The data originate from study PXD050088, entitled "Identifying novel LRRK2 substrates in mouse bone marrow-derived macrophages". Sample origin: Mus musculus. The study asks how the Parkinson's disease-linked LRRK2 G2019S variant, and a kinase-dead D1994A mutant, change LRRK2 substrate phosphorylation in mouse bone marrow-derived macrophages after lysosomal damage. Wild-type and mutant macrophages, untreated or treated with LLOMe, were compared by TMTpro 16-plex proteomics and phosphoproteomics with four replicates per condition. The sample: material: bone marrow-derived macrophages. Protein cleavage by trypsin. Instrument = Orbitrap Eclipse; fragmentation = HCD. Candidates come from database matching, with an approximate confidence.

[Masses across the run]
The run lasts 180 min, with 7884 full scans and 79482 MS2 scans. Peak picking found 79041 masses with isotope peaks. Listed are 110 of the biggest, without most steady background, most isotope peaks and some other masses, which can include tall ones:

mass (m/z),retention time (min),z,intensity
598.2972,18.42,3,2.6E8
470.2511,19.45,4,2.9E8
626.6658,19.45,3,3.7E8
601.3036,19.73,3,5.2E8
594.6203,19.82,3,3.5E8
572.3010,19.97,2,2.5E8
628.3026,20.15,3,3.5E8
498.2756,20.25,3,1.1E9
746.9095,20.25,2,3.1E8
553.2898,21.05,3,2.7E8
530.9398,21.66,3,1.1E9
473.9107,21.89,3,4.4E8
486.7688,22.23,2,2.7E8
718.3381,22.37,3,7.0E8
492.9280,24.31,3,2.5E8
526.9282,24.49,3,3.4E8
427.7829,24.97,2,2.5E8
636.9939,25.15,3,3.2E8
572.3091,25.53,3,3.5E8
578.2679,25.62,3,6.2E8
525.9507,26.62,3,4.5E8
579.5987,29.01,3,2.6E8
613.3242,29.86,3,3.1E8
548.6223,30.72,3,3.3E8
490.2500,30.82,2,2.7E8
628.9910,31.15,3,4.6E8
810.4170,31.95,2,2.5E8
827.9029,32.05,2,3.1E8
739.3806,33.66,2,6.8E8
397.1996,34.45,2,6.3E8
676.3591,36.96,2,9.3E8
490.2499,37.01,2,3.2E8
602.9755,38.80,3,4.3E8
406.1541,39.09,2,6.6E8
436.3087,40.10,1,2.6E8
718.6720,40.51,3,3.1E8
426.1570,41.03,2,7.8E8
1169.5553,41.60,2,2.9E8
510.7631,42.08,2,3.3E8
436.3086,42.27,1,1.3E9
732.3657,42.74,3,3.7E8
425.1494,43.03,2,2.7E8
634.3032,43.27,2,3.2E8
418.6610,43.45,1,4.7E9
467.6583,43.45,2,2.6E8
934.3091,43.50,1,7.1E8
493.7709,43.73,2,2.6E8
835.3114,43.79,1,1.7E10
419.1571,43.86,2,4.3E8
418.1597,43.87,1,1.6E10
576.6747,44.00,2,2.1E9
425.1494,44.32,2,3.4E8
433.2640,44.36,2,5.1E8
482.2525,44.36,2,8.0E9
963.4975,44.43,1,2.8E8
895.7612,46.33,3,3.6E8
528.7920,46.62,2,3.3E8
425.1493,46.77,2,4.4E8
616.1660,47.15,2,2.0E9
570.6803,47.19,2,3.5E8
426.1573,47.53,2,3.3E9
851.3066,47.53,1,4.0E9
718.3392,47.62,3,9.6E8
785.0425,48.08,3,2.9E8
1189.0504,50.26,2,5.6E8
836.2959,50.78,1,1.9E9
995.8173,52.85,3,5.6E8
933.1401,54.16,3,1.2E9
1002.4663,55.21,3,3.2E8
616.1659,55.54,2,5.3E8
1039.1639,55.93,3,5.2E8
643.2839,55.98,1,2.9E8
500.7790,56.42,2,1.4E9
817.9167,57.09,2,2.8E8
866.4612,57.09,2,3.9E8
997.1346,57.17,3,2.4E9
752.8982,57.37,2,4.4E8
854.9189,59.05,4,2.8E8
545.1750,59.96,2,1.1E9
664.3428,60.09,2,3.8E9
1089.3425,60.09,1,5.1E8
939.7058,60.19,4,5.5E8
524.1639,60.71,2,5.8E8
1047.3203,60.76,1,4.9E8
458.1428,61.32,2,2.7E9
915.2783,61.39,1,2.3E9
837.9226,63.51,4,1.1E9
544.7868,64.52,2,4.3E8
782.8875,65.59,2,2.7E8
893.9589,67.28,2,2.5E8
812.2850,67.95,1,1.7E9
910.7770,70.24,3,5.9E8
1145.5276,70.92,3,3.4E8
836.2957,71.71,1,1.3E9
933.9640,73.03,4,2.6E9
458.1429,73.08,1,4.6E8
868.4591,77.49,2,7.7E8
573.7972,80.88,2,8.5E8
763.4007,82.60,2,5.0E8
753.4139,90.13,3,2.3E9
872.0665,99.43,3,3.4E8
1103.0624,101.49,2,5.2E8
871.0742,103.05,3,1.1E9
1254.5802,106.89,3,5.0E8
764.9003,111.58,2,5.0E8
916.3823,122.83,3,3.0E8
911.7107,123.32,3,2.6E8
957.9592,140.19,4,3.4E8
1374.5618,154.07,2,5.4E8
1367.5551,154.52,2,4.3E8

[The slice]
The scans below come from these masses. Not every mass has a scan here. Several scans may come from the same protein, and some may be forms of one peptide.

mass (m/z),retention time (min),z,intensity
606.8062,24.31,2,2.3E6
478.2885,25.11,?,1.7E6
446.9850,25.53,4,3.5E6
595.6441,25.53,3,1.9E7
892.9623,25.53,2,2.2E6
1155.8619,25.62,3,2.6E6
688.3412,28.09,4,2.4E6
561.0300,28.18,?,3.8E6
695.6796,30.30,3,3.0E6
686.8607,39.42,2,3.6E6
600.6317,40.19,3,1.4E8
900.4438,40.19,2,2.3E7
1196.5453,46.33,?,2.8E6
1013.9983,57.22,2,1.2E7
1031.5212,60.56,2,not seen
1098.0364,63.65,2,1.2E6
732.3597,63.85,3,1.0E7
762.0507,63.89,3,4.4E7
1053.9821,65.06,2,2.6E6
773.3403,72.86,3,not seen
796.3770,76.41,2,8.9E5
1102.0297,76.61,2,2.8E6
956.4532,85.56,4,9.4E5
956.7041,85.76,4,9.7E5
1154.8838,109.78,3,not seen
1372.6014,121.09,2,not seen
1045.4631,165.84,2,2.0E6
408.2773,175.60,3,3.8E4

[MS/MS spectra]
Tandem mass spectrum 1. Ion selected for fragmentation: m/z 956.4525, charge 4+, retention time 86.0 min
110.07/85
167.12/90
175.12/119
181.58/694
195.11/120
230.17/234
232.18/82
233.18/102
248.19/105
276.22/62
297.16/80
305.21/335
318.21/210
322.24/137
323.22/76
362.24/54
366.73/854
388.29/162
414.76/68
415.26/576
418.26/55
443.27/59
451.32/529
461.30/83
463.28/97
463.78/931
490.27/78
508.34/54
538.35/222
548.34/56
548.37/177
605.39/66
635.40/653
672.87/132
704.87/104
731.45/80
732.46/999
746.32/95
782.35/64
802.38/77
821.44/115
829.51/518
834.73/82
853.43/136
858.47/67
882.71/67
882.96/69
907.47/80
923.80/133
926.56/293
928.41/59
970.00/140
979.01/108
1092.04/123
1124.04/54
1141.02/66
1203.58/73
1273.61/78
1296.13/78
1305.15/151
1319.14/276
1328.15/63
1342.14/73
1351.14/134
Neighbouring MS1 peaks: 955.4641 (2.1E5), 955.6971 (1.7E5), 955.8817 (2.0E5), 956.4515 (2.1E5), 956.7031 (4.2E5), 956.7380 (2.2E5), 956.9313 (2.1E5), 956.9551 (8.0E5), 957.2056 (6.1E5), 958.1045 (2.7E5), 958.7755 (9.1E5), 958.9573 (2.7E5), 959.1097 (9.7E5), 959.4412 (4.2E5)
Peptide call: (tmtpro)-M(ox)GRFPVREDLS(ph)DVT(ph)DEDTGPAQPPPPSK(tmtpro) 0.50; alternatively (tmtpro)-M(ox)GRFPVREDLS(ph)DVTDEDT(ph)GPAQPPPPSK(tmtpro) 0.40
Too few site-determining ions to place the modification firmly.
Source protein: Rab-like protein 6 (Rabl6, Q5U3K5)
Interpreted peaks, assuming the first:
ion	m/z
y1	451.32
y2	538.35
y3	635.40
y3(2+)	318.21
y4	732.46
y4(2+)	366.73
y5	829.51
y5(2+)	415.26
y6	926.56
y6(2+)	463.78
b9(2+)	704.87
b12-98(2+)	853.43
internal PP-28	167.12
internal PP	195.11
internal PAQ	297.16
cleaved tag	305.21

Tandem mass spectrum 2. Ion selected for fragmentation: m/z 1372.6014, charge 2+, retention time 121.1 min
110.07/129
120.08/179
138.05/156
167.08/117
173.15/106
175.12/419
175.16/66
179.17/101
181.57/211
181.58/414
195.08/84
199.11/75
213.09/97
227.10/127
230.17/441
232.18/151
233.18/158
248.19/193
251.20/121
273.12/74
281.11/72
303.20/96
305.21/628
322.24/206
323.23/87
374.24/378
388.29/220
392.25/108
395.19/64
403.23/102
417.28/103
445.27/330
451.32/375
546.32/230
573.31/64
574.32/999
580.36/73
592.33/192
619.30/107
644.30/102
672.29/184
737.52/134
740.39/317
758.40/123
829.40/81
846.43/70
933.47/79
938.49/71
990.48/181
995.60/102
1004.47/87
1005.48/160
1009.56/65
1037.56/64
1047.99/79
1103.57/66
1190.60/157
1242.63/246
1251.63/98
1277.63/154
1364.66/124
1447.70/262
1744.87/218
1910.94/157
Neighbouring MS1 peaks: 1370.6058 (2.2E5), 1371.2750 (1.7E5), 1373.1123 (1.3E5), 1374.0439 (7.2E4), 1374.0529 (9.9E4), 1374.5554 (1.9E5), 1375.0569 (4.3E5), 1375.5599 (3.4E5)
Peptide call: (tmtpro)-S(ph)AEPSPT(ph)VM(ox)SSSLGSNLSELDR 0.70; alternatively (tmtpro)-S(ph)AEPSPTVM(ox)S(ph)SSLGSNLSELDR 0.10; alternatively (tmtpro)-S(ph)AEPS(ph)PTVM(ox)SSSLGSNLSELDR 0.10
Too few site-determining ions to place the modification firmly.
Source protein: Paxillin (Pxn, Q8VI36)
Interpreted peaks, assuming the first:
ion	m/z
y1	175.12
y3	403.23
y5	619.30
y7	846.43
y8	933.47
y9	990.48
y10	1103.57
y11	1190.60
y12	1277.63
y13	1364.66
b3	672.29
y2-17	273.12
y7-17	829.40
y14-64	1447.70
b2-98	445.27
b3-98	574.32
b5-98	758.40
a3	644.30
cleaved tag	305.21

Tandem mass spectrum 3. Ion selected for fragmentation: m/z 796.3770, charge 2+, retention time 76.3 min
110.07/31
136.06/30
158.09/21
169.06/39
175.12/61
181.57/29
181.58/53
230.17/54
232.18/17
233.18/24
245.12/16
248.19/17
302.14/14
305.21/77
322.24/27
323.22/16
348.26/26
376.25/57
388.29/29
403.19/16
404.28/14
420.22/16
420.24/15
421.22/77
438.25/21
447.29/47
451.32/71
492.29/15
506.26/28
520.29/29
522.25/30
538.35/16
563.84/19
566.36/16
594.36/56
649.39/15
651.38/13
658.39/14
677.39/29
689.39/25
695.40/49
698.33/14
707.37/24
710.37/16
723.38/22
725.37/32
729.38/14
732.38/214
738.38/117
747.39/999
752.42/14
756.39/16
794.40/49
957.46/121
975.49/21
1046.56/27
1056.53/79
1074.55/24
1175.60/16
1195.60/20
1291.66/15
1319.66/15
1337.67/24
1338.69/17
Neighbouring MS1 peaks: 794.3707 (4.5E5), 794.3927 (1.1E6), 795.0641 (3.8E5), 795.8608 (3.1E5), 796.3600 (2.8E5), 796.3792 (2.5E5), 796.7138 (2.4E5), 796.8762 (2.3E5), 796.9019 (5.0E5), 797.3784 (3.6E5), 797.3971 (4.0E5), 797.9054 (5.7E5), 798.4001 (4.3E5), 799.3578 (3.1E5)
Peptide call: (ac)-S(ph)GLRVYSTSVTGSR 0.99
Source protein: SH3 domain-binding glutamic acid-rich-like protein 3 (Sh3bgrl3, Q91VW3)
Interpreted peaks:
ion	m/z
y1	175.12
y4	420.22
y7	707.37
y8	794.40
y9	957.46
y10	1056.53
y1-17	158.09
y2-17	245.12
y3-17	302.14
y4-17	403.19
y11-17	1195.60
b2-98	169.06
b4-98	438.25
b9-98	975.49
b10-98	1074.55
b11-98	1175.60
b13-98	1319.66
prec-98(2+)	747.39

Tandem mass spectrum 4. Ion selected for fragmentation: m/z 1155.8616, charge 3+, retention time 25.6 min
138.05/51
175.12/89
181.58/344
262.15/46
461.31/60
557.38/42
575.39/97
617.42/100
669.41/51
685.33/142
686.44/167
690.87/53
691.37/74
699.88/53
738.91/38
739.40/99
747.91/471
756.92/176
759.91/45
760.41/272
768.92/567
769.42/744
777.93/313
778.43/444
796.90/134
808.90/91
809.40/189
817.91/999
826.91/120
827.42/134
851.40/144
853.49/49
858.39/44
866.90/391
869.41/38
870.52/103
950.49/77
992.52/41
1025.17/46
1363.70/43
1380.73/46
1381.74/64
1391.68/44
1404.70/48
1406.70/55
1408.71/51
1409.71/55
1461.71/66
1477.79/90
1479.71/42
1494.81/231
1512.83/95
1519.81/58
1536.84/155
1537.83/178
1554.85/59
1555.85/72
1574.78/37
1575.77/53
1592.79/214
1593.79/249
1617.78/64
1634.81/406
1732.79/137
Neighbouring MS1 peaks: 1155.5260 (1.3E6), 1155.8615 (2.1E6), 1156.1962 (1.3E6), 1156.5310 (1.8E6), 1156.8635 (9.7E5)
Peptide call: no peptide assigned

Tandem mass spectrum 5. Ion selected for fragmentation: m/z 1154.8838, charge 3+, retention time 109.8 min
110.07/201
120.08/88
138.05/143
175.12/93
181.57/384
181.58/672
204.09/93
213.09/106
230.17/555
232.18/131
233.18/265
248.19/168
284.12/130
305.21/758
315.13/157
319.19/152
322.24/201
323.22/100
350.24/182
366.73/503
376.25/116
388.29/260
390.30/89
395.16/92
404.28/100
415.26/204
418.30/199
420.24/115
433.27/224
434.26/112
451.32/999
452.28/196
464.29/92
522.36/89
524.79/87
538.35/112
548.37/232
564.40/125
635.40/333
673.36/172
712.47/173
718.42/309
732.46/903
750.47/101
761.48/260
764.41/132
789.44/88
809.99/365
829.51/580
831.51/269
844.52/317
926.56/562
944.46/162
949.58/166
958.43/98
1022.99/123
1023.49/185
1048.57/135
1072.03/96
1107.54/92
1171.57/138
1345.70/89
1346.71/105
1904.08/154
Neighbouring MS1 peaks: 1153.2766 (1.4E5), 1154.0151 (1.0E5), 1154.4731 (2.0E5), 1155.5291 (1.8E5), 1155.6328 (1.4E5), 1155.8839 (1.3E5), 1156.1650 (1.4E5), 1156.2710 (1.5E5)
Peptide call: (tmtpro)-FPVREDLS(ph)DVTDEDT(ph)GPAQPPPPSK(tmtpro) 0.50; alternatively (tmtpro)-FPVREDLS(ph)DVT(ph)DEDTGPAQPPPPSK(tmtpro) 0.40
Too few site-determining ions to place the modification firmly.
Source protein: Rab-like protein 6 (Rabl6, Q5U3K5)
Interpreted peaks, assuming the first:
ion	m/z
y1	451.32
y2	538.35
y3	635.40
y4	732.46
y4(2+)	366.73
y5	829.51
y5(2+)	415.26
y6	926.56
b1	452.28
b6	1048.57
b6(2+)	524.79
b9-98	1345.70
b9-98(2+)	673.36
imm. F	120.08
cleaved tag	305.21
b9-98 isotope	1346.71

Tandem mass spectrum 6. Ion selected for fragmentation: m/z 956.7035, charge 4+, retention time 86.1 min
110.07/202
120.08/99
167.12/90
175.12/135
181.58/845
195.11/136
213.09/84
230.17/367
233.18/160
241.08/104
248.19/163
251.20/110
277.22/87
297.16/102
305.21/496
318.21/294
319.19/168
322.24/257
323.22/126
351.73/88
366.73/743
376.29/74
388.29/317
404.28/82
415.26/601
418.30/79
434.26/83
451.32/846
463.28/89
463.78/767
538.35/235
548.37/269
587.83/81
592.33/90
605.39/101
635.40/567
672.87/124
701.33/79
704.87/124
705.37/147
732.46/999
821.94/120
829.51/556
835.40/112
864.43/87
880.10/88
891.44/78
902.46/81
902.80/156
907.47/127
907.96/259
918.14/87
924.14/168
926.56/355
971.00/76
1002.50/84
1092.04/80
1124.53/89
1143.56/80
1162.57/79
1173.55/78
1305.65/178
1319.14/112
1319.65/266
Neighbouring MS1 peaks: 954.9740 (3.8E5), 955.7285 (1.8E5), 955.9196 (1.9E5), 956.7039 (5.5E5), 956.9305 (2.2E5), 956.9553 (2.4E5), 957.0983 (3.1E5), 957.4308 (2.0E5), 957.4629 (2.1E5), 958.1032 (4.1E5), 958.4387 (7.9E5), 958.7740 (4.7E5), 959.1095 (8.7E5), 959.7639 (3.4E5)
Peptide call: (tmtpro)-M(ox)GRFPVREDLS(ph)DVT(ph)DEDTGPAQPPPPSK(tmtpro) with an M+1 precursor 0.35; alternatively (tmtpro)-M(ox)GRFPVREDLS(ph)DVTDEDT(ph)GPAQPPPPSK(tmtpro) with an M+1 precursor 0.35; alternatively (tmtpro)-M(ox)GRFPVREDLSDVT(ph)DEDT(ph)GPAQPPPPSK(tmtpro) with an M+1 precursor 0.20
Too few site-determining ions to place the modification firmly.
Source protein: Rab-like protein 6 (Rabl6, Q5U3K5)
Interpreted peaks, assuming the first:
ion	m/z
y1	451.32
y2	538.35
y3	635.40
y3(2+)	318.21
y4	732.46
y4(2+)	366.73
y5	829.51
y5(2+)	415.26
y6	926.56
y6(2+)	463.78
b9(2+)	704.87
internal PP-28	167.12
internal PP	195.11
internal PAQ	297.16
imm. F	120.08
cleaved tag	305.21
b9(2+) isotope	705.37

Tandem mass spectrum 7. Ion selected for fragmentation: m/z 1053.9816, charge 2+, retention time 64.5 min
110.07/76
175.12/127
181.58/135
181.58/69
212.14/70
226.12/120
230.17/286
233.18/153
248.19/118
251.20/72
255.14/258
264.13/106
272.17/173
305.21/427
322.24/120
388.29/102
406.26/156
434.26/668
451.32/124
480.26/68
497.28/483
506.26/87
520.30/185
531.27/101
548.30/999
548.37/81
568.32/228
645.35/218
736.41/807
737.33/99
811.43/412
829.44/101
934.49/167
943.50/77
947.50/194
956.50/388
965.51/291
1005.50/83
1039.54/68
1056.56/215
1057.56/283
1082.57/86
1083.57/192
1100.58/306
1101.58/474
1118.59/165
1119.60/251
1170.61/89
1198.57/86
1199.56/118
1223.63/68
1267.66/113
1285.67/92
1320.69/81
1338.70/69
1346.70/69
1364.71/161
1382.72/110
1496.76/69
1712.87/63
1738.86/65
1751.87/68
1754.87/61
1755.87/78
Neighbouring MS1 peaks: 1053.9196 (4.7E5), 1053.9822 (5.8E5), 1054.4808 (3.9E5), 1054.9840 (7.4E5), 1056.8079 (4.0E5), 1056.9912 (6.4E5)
Peptide call: (tmtpro)-ENPPS(ph)PPTS(ph)PAAPQPR 0.90; alternatively (tmtpro)-ENPPS(ph)PPT(ph)SPAAPQPR 0.10
Too few site-determining ions to place the modification firmly.
Source protein: Swi5-dependent recombination DNA repair protein 1 homolog (Sfr1, Q8BP27)
Interpreted peaks, assuming the first:
ion	m/z
y1	175.12
y2	272.17
y4	497.28
y5	568.32
y7	736.41
y11	1198.57
b1	434.26
b2	548.30
b3	645.35
y2-17	255.14
y4-17	480.26
y11-98	1100.58
b2-17	531.27
b5-98	811.43
a1	406.26
a2	520.30
internal PQ	226.12
cleaved tag	305.21
y11 isotope	1199.56

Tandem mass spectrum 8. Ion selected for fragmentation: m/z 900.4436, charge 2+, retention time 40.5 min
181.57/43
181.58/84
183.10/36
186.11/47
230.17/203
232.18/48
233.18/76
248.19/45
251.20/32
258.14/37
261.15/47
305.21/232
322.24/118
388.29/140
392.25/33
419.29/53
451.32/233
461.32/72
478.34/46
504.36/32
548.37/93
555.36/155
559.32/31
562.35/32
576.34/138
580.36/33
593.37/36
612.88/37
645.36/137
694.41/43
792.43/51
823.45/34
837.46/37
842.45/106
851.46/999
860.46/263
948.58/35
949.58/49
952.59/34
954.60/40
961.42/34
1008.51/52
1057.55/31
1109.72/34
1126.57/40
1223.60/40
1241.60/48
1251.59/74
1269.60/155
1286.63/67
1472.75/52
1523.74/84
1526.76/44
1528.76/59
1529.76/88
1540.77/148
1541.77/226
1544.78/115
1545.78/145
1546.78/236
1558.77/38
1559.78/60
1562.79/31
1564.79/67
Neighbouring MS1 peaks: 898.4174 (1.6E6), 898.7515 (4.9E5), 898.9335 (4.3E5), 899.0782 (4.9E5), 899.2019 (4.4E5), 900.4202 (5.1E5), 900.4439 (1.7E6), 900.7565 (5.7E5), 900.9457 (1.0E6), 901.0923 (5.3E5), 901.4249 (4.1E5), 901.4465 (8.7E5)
Peptide call: (tmtpro)-RDS(ph)FSENEK(tmtpro) 0.95
Source protein: Pre-mRNA-splicing factor CWC22 homolog (Cwc22, Q8C5N3)
Interpreted peaks:
ion	m/z
y1	451.32
y2	580.36
y3	694.41
y4	823.45
y6	1057.55
b1	461.32
b2	576.34
y2-18	562.35
y7-98	1126.57
y8-98	1241.60
b2-17	559.32
b3-98	645.36
b4-98	792.43
b6-98	1008.51
b8-98	1251.59
prec-98(2+)	851.46
cleaved tag	305.21

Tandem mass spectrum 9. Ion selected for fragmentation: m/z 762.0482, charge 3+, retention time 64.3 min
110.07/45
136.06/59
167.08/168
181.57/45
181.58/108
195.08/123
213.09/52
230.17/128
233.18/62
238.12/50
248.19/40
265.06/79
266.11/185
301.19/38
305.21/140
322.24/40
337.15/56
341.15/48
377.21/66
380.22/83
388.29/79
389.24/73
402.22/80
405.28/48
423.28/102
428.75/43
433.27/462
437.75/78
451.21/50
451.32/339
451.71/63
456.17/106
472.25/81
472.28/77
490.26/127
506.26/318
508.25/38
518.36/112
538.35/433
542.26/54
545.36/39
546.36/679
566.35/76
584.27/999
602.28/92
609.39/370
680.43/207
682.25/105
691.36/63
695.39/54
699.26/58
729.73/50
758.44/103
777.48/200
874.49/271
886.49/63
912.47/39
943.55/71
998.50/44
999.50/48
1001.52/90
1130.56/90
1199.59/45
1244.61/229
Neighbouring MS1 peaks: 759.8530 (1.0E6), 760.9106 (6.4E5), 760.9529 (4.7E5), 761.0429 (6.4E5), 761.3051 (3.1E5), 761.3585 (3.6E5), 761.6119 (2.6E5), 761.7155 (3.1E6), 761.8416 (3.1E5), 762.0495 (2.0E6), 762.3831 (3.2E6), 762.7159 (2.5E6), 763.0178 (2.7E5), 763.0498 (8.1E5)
Peptide call: none found

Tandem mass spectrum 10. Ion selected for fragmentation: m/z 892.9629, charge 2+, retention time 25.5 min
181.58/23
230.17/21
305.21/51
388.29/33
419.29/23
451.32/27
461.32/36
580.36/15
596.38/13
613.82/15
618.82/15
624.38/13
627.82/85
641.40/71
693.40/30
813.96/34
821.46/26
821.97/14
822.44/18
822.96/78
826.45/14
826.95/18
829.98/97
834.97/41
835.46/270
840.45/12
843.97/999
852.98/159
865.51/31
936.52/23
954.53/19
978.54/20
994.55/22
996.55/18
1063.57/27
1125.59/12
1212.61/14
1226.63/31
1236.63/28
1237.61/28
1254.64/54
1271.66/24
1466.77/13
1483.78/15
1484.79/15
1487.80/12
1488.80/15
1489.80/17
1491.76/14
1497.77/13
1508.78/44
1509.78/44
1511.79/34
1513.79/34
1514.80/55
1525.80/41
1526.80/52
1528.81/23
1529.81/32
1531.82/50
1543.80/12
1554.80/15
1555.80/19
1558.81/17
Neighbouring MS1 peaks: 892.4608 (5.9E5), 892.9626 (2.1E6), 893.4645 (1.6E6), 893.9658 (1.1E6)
Peptide call: (tmtpro)-RYS(ph)EREEK(tmtpro) 0.99
Source protein: F-box only protein 38 (Fbxo38, Q8BMI0)
Interpreted peaks:
ion	m/z
y1	451.32
y2	580.36
y4	865.51
y5	994.55
b1	461.32
b2	624.38
y6-98	1063.57
y7-98	1226.63
y7-98(2+)	613.82
b3-98	693.40
b4-98	822.44
b5-98	978.54
b7-98	1236.63
b7-98(2+)	618.82
a2	596.38
prec-98(2+)	843.97
cleaved tag	305.21

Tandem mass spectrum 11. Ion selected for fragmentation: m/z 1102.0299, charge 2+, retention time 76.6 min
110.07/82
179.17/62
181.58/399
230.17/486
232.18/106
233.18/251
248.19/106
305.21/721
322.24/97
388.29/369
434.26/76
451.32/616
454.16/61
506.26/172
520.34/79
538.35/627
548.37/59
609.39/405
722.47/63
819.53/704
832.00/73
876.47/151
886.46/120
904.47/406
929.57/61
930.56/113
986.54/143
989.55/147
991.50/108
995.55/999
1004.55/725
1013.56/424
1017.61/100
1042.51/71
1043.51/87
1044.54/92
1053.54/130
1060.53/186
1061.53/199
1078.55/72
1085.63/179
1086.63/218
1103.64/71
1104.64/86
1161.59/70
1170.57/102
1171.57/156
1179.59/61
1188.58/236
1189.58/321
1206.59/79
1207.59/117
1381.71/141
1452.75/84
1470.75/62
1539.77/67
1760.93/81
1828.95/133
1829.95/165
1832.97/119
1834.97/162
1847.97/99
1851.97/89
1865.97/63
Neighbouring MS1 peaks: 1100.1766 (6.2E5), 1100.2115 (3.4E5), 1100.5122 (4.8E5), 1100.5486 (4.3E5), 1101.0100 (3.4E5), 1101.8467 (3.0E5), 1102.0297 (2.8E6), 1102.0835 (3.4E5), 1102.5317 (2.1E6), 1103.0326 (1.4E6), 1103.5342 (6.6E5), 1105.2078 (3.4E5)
Peptide call: (ac)-S(ph)ESGSK(tmtpro)SS(ph)QPLASK(tmtpro) 0.70; alternatively (ac)-SES(ph)GSK(tmtpro)SS(ph)QPLASK(tmtpro) 0.15; alternatively (ac)-SESGS(ph)K(tmtpro)SS(ph)QPLASK(tmtpro) 0.05
Too few site-determining ions to place the modification firmly.
Source protein: High mobility group protein HMG-I/HMG-Y (Hmga1, P17095)
Interpreted peaks, assuming the first:
ion	m/z
y1	451.32
y2	538.35
y3	609.39
y4	722.47
y5	819.53
y2-18	520.34
y6-18	929.57
y6-17	930.56
y8-98	1103.64
y11-17	1760.93
y12-17	1847.97
b6-98	904.47
b7-98	991.50
cleaved tag	305.21
y8-98 isotope	1104.64

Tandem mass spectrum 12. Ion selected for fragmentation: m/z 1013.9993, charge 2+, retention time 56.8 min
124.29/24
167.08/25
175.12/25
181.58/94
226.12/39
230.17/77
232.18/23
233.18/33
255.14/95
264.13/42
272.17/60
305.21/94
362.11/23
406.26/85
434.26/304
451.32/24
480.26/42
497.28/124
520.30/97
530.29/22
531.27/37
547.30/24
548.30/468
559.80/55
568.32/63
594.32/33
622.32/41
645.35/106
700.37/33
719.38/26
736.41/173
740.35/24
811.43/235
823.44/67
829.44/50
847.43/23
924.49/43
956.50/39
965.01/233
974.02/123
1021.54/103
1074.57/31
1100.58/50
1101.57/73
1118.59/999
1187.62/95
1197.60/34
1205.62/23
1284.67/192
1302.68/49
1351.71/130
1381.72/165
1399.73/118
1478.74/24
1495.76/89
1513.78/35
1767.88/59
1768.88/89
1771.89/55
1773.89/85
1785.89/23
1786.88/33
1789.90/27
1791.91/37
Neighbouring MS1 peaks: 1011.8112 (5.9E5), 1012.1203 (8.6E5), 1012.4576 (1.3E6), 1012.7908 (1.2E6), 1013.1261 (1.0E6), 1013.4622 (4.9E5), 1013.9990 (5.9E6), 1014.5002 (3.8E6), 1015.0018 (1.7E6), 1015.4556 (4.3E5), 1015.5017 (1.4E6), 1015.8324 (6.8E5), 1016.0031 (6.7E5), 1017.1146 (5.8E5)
Relative to scan 7, this peptide measures about 79.96 Da lighter. Shared peaks include scan 7's b1, b2, b3, y1, y2, y4, y5 and y7. Moved by the same mass: that scan's y11 to 1118.59.
Peptide call: (tmtpro)-ENPPS(ph)PPTSPAAPQPR 0.99
Source protein: Swi5-dependent recombination DNA repair protein 1 homolog (Sfr1, Q8BP27)
Interpreted peaks:
ion	m/z
y1	175.12
y2	272.17
y4	497.28
y5	568.32
y7	736.41
y8	823.44
y9	924.49
y10	1021.54
y11	1118.59
y11(2+)	559.80
y14(2+)	740.35
b1	434.26
b2	548.30
b3	645.35
y2-17	255.14
y4-17	480.26
y7-17	719.38
y11-18	1100.58
y11-17	1101.57
y12-98	1187.62
y12-98(2+)	594.32
y13-98	1284.67
y14-98	1381.72
y15-98	1495.76
b2-18	530.29
b2-17	531.27
b5-98	811.43
a1	406.26
a2	520.30
prec-98(2+)	965.01
internal PQ	226.12
internal PPS(ph)	362.11
cleaved tag	305.21

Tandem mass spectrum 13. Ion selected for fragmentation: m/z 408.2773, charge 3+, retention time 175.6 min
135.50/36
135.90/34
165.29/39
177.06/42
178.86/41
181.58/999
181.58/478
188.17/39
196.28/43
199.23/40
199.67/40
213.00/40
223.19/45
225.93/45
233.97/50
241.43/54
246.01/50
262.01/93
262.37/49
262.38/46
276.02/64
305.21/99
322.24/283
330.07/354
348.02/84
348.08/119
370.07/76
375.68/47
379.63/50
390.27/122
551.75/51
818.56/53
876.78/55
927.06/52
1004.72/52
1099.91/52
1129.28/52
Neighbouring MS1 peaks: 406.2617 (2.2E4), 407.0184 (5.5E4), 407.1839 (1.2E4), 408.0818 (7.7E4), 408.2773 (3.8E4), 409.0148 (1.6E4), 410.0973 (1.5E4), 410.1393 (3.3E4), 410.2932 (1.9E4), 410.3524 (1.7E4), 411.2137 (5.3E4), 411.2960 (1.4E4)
Peptide call: unidentified

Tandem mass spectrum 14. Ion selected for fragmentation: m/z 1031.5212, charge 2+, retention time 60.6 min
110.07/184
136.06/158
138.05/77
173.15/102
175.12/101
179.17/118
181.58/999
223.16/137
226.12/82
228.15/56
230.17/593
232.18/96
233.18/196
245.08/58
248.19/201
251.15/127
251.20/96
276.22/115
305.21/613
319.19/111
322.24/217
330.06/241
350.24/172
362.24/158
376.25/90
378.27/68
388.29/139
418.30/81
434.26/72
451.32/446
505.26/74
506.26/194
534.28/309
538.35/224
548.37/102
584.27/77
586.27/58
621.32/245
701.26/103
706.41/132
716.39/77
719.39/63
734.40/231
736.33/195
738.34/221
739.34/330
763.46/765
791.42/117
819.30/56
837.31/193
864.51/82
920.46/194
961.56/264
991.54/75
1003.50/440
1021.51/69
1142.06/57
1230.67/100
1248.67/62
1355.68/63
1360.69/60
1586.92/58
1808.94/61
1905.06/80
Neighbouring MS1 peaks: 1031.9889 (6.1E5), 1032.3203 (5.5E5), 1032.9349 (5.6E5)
Peptide call: (tmtpro)-GGDSIGET(ph)PTPGASK(tmtpro) 0.98
Source protein: Splicing factor 3B subunit 1 (Sf3b1, Q99NB9)
Interpreted peaks:
ion	m/z
y1	451.32
y2	538.35
y5	763.46
y6	864.51
y7	961.56
b1	362.24
b3	534.28
b4	621.32
b5	734.40
b6	791.42
b7	920.46
y10-98	1230.67
b5-18	716.39
b8-98	1003.50
b12-98	1355.68
a5	706.41
internal PGA	226.12
cleaved tag	305.21

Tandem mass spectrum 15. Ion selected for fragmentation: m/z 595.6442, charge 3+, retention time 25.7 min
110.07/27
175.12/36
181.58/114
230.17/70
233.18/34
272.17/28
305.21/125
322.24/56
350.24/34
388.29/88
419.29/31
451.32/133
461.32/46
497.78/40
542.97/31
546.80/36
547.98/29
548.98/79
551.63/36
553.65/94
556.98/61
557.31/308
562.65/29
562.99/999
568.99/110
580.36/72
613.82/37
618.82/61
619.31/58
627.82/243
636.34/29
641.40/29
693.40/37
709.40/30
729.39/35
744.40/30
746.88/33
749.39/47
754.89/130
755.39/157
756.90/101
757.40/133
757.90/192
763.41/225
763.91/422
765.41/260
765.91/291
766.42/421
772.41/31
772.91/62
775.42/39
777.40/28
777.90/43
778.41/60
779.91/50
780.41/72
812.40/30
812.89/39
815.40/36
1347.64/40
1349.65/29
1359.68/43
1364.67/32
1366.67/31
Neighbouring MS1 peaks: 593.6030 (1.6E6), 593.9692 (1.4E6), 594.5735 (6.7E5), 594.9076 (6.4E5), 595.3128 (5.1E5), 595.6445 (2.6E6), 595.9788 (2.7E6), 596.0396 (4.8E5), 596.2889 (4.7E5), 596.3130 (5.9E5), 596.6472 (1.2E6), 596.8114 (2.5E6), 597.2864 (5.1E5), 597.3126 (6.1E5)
The same neutral mass as scan 10, at another charge and at about the same time. The peaks in common include scan 10's b1, y1 and y2.
Peptide call: (tmtpro)-RYS(ph)EREEK(tmtpro) 0.99
Source protein: F-box only protein 38 (Fbxo38, Q8BMI0)
Interpreted peaks:
ion	m/z
y1	451.32
y2	580.36
y3	709.40
y5(2+)	497.78
b1	461.32
y7-98(2+)	613.82
b3-98	693.40
b7-98(2+)	618.82
prec-98(3+)	562.99
cleaved tag	305.21

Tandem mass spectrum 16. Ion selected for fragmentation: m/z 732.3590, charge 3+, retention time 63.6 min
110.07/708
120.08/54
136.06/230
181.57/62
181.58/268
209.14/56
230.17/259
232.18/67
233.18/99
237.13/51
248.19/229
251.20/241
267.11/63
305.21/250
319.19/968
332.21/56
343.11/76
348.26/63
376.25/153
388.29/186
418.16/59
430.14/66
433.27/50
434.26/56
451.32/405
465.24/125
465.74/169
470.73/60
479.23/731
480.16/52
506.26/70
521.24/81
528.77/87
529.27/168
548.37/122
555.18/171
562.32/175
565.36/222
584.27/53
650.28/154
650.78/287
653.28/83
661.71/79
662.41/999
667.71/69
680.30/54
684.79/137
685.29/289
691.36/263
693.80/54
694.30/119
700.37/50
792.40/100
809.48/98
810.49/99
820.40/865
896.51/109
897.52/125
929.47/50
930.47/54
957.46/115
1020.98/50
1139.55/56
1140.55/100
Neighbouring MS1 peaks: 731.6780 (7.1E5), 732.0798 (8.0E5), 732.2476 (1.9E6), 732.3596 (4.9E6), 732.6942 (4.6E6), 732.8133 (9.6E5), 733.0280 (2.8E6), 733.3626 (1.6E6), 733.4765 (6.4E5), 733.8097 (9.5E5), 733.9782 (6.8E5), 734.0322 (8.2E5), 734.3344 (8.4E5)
Peptide call: (tmtpro)-AGEEEHVY(ph)SFPNK(tmtpro) 0.99
Source protein: Paxillin (Pxn, Q8VI36)
Interpreted peaks:
ion	m/z
y1	451.32
y2	565.36
y3	662.41
y4	809.48
y5	896.51
y6	1139.55
b1	376.25
b2	433.27
b3	562.32
b4	691.36
b5	820.40
b6	957.46
b6(2+)	479.23
b7(2+)	528.77
b8(2+)	650.28
b9(2+)	693.80
b9-18(2+)	684.79
a1	348.26
a5	792.40
a6	929.47
internal HV-28	209.14
internal HV	237.13
internal EH	267.11
internal VY(ph)	343.11
internal VY(ph)S	430.14
internal HVY(ph)	480.16
imm. H	110.07
imm. F	120.08
cleaved tag	305.21
y4 isotope	810.49
a6 isotope	930.47

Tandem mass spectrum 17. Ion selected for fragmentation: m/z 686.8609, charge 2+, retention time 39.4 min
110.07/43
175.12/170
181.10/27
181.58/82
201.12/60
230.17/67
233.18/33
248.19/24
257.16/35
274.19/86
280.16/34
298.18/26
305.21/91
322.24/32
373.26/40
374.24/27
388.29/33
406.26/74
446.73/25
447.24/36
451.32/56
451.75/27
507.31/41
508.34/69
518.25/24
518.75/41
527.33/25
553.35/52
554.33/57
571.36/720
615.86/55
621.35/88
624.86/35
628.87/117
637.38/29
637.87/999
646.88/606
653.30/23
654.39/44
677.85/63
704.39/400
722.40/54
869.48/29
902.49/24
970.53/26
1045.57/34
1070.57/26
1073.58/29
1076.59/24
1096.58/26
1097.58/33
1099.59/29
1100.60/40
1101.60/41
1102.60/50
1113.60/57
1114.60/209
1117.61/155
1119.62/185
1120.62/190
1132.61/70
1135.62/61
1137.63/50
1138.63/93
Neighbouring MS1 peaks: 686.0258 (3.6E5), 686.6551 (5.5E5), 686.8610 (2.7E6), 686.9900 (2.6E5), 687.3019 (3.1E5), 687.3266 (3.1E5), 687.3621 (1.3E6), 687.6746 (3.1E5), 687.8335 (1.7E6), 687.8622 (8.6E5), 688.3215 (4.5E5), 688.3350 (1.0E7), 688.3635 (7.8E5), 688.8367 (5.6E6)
Peptide call: (tmtpro)-TTNT(ph)PTVVR 0.98
Source protein: Host cell factor 1 (Hcfc1, Q61191)
Interpreted peaks:
ion	m/z
y1	175.12
y2	274.19
y3	373.26
y5	571.36
b1	406.26
b2	507.31
b3	621.35
y2-17	257.16
y5-18	553.35
y5-17	554.33
y6-98	654.39
y8-98	869.48
b4-98	704.39
b6-98	902.49
prec-98(2+)	637.87
prec-18(2+)	677.85
internal TV	201.12
internal PTV-18	280.16
internal PTV	298.18
cleaved tag	305.21

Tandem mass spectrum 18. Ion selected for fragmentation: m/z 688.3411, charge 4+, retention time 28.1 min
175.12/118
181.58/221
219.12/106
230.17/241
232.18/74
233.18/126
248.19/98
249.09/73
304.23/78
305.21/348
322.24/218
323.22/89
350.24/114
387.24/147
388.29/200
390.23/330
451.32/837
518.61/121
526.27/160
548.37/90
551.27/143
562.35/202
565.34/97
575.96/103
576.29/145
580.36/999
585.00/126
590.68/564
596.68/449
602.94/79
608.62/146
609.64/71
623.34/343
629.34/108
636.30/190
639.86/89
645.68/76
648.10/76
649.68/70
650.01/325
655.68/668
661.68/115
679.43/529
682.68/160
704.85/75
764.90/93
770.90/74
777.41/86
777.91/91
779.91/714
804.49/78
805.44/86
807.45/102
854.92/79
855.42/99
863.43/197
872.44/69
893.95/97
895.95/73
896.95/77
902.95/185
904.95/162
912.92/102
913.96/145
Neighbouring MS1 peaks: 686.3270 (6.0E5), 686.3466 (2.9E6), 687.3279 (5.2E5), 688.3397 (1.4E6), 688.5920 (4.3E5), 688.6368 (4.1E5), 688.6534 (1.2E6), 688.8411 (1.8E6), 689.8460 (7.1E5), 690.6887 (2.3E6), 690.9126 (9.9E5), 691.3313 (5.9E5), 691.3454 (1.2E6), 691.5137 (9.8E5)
Peptide call: (tmtpro)-RSRS(ph)PTPQNQDGDTM(ox)VEK(tmtpro) 0.75; alternatively (tmtpro)-RS(ph)RSPTPQNQDGDTM(ox)VEK(tmtpro) 0.15; alternatively (tmtpro)-RSRSPT(ph)PQNQDGDTM(ox)VEK(tmtpro) 0.05
Too few site-determining ions to place the modification firmly.
Source protein: Protein Aster-B (Gramd1b, Q80TI0)
Interpreted peaks, assuming the first:
ion	m/z
y1	451.32
y2	580.36
y3	679.43
b9(2+)	704.85
b11(3+)	551.27
b13(3+)	608.62
y2-18	562.35
b4-98(2+)	387.24
b6-18(2+)	526.27
b11-98(2+)	777.41
b13-98(2+)	863.43
b14-98(2+)	913.96
cleaved tag	305.21
b11-98(2+) isotope	777.91

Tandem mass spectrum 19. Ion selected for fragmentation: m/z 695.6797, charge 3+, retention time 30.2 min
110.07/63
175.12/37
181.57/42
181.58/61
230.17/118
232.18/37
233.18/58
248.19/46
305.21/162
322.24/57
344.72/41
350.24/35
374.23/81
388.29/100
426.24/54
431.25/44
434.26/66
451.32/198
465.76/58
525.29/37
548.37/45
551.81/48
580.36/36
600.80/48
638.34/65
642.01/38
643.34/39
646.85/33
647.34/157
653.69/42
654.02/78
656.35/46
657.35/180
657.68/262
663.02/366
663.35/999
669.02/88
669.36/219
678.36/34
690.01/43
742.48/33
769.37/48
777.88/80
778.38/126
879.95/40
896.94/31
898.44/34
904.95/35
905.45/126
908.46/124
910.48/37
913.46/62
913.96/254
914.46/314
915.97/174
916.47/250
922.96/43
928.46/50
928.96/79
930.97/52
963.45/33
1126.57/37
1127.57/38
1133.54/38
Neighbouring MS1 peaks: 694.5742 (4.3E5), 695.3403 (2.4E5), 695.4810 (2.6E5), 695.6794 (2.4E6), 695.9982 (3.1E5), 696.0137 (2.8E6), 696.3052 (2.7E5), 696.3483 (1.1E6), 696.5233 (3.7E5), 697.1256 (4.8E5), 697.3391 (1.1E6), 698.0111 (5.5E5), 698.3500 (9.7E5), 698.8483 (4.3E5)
Peptide call: (tmtpro)-ERRDS(ph)FSENEK(tmtpro) 0.90
Source protein: Pre-mRNA-splicing factor CWC22 homolog (Cwc22, Q8C5N3)
Interpreted peaks:
ion	m/z
y1	451.32
y2	580.36
y5	910.48
b1	434.26
b4(2+)	431.25
y7-98	1126.57
b5-98(2+)	465.76
prec-98(3+)	663.02
prec-17(3+)	690.01
cleaved tag	305.21
y7-98 isotope	1127.57

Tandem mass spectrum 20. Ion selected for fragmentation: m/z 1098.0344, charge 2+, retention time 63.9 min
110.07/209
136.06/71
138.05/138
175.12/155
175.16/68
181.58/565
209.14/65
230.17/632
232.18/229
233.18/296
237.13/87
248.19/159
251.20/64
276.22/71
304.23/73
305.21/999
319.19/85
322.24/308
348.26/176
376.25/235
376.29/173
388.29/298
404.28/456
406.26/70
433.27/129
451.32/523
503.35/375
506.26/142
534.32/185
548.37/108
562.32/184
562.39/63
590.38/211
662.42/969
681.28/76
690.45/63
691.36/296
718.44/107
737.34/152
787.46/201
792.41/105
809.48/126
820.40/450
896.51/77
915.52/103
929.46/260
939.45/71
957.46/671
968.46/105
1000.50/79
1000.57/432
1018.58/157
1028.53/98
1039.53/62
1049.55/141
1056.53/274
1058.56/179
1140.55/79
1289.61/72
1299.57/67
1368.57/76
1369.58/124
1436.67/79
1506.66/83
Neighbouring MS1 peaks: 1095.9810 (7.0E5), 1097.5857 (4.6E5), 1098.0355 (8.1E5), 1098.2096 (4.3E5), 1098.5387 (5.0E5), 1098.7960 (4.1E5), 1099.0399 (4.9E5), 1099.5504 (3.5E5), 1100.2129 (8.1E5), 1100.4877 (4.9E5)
The same neutral mass as scan 16, at another charge and at about the same time. The peaks in common include scan 16's b3, b4, b5, b6, y1, y3, y4 and y5.
Peptide call: (tmtpro)-AGEEEHVY(ph)SFPNK(tmtpro) 0.98
Source protein: Paxillin (Pxn, Q8VI36)
Interpreted peaks:
ion	m/z
y1	451.32
y3	662.42
y4	809.48
y5	896.51
b1	376.25
b2	433.27
b3	562.32
b4	691.36
b5	820.40
b6	957.46
b7	1056.53
b6-18	939.45
b9-18	1368.57
a1	348.26
a3	534.32
a5	792.41
a6	929.46
a7	1028.53
imm. H	110.07
cleaved tag	305.21
b9-18 isotope	1369.58

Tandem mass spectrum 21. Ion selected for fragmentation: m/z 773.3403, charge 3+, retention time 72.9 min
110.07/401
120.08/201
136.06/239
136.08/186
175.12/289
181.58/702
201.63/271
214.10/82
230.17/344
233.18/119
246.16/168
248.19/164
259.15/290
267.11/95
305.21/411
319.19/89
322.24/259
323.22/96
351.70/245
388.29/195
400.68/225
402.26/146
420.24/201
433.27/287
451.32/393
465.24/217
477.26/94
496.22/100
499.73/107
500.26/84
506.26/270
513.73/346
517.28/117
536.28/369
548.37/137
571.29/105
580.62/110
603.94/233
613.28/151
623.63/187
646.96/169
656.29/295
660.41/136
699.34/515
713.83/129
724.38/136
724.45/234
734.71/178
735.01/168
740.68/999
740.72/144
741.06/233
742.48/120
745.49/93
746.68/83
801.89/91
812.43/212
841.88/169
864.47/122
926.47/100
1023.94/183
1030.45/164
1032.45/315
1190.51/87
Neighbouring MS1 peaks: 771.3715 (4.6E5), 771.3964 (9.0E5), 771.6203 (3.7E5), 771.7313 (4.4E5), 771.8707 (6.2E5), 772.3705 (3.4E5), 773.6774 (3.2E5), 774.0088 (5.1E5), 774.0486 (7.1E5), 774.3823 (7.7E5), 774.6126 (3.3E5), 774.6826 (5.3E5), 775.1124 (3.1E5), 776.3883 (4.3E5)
Peptide call: (tmtpro)-C(cam)AYLNS(ph)FSTEEDDRAR 0.90; alternatively (tmtpro)-C(cam)AYLNSFS(ph)TEEDDRAR 0.10
Too few site-determining ions to place the modification firmly.
Source protein: Killer cell lectin-like receptor, subfamily A, member 2 (Klra2, E9Q433)
Interpreted peaks, assuming the first:
ion	m/z
y1	175.12
y2	246.16
y3	402.26
y3(2+)	201.63
y4	517.28
y4(2+)	259.15
y8(2+)	496.22
y10(2+)	613.28
b1	465.24
b2	536.28
b3	699.34
b4	812.43
b5	926.47
y4-17	500.26
prec-98(3+)	740.68
imm. F	120.08
imm. Y	136.08
cleaved tag	305.21

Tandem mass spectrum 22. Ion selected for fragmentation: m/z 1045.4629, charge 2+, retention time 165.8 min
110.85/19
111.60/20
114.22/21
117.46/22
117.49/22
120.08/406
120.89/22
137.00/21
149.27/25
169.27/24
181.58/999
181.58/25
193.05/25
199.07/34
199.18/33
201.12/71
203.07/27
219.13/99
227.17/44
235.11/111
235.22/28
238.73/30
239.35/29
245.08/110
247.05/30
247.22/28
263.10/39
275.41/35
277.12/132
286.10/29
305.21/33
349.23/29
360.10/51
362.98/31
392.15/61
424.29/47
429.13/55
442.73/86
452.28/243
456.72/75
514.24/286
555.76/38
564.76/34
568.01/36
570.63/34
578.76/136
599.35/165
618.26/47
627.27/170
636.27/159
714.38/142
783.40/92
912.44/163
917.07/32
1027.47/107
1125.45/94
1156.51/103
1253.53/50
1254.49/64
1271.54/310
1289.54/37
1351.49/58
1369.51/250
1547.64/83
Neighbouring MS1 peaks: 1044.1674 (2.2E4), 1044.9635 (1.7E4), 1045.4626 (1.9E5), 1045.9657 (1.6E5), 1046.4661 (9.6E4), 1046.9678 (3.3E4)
Peptide call: (tmtpro)-FFDS(ph)EDEDFEILSL 0.99
Source protein: Cysteine protease ATG4B (Atg4b, Q8BGE6)
Interpreted peaks:
ion	m/z
y2	219.13
b1	452.28
b2	599.35
b3	714.38
b6	1125.45
b7	1254.49
b8	1369.51
y2-18	201.12
b4-98	783.40
b5-98	912.44
b6-98	1027.47
b7-98	1156.51
b8-98	1271.54
b10-98	1547.64
a1	424.29
internal IL-28	199.18
internal IL	227.17
internal FD-28	235.11
internal ED	245.08
internal FD	263.10
internal FE	277.12
internal DED	360.10
internal EDF	392.15
imm. F	120.08
cleaved tag	305.21

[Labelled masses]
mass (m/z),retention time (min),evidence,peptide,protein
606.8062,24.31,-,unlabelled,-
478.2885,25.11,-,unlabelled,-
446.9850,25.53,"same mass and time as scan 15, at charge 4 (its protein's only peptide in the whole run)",(tmtpro)-RYS(ph)EREEK(tmtpro),Fbxo38 (rests on one peptide)
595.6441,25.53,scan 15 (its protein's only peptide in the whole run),(tmtpro)-RYS(ph)EREEK(tmtpro),Fbxo38 (rests on one peptide)
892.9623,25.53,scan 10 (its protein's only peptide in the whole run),(tmtpro)-RYS(ph)EREEK(tmtpro),Fbxo38 (rests on one peptide)
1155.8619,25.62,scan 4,unlabelled,-
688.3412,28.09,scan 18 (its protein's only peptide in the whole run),(tmtpro)-RSRS(ph)PTPQNQDGDTM(ox)VEK(tmtpro) (site uncertain),Gramd1b (rests on one peptide)
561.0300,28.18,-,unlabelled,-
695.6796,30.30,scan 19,(tmtpro)-ERRDS(ph)FSENEK(tmtpro),Cwc22
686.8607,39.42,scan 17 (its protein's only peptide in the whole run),(tmtpro)-TTNT(ph)PTVVR,Hcfc1 (rests on one peptide)
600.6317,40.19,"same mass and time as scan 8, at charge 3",(tmtpro)-RDS(ph)FSENEK(tmtpro),Cwc22
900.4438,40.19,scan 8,(tmtpro)-RDS(ph)FSENEK(tmtpro),Cwc22
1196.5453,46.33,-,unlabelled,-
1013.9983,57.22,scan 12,(tmtpro)-ENPPS(ph)PPTSPAAPQPR,Sfr1
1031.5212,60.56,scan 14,(tmtpro)-GGDSIGET(ph)PTPGASK(tmtpro),Sf3b1
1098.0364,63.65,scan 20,(tmtpro)-AGEEEHVY(ph)SFPNK(tmtpro),Pxn
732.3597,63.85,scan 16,(tmtpro)-AGEEEHVY(ph)SFPNK(tmtpro),Pxn
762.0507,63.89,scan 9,unlabelled,-
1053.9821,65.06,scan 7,(tmtpro)-ENPPS(ph)PPTS(ph)PAAPQPR (site uncertain),Sfr1
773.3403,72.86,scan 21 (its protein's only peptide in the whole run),(tmtpro)-C(cam)AYLNS(ph)FSTEEDDRAR (site uncertain),Klra2 (rests on one peptide)
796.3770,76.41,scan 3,(ac)-S(ph)GLRVYSTSVTGSR,Sh3bgrl3
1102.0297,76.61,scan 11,(ac)-S(ph)ESGSK(tmtpro)SS(ph)QPLASK(tmtpro) (site uncertain),Hmga1
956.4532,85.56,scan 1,(tmtpro)-M(ox)GRFPVREDLS(ph)DVT(ph)DEDTGPAQPPPPSK(tmtpro) (site uncertain),Rabl6
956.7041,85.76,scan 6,(tmtpro)-M(ox)GRFPVREDLS(ph)DVT(ph)DEDTGPAQPPPPSK(tmtpro) with an M+1 precursor (site uncertain),Rabl6
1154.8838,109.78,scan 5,(tmtpro)-FPVREDLS(ph)DVTDEDT(ph)GPAQPPPPSK(tmtpro) (site uncertain),Rabl6
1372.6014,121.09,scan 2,(tmtpro)-S(ph)AEPSPT(ph)VM(ox)SSSLGSNLSELDR (site uncertain),Pxn
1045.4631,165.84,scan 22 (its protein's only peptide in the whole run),(tmtpro)-FFDS(ph)EDEDFEILSL,Atg4b (rests on one peptide)
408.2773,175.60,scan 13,unlabelled,-

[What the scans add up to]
- Scans 1, 5 and 6: 2 peptides of Rab-like protein 6 (Rabl6, Q5U3K5). These scans cover residues 584-611 of its 725 residues.
- Scans 2, 16 and 20: 2 peptides of Paxillin (Pxn, Q8VI36). These scans cover residues 111-123 and 126-147 of its 591 residues.
- Scans 8 and 19: 2 peptides of Pre-mRNA-splicing factor CWC22 homolog (Cwc22, Q8C5N3). These scans cover residues 825-835 of its 908 residues.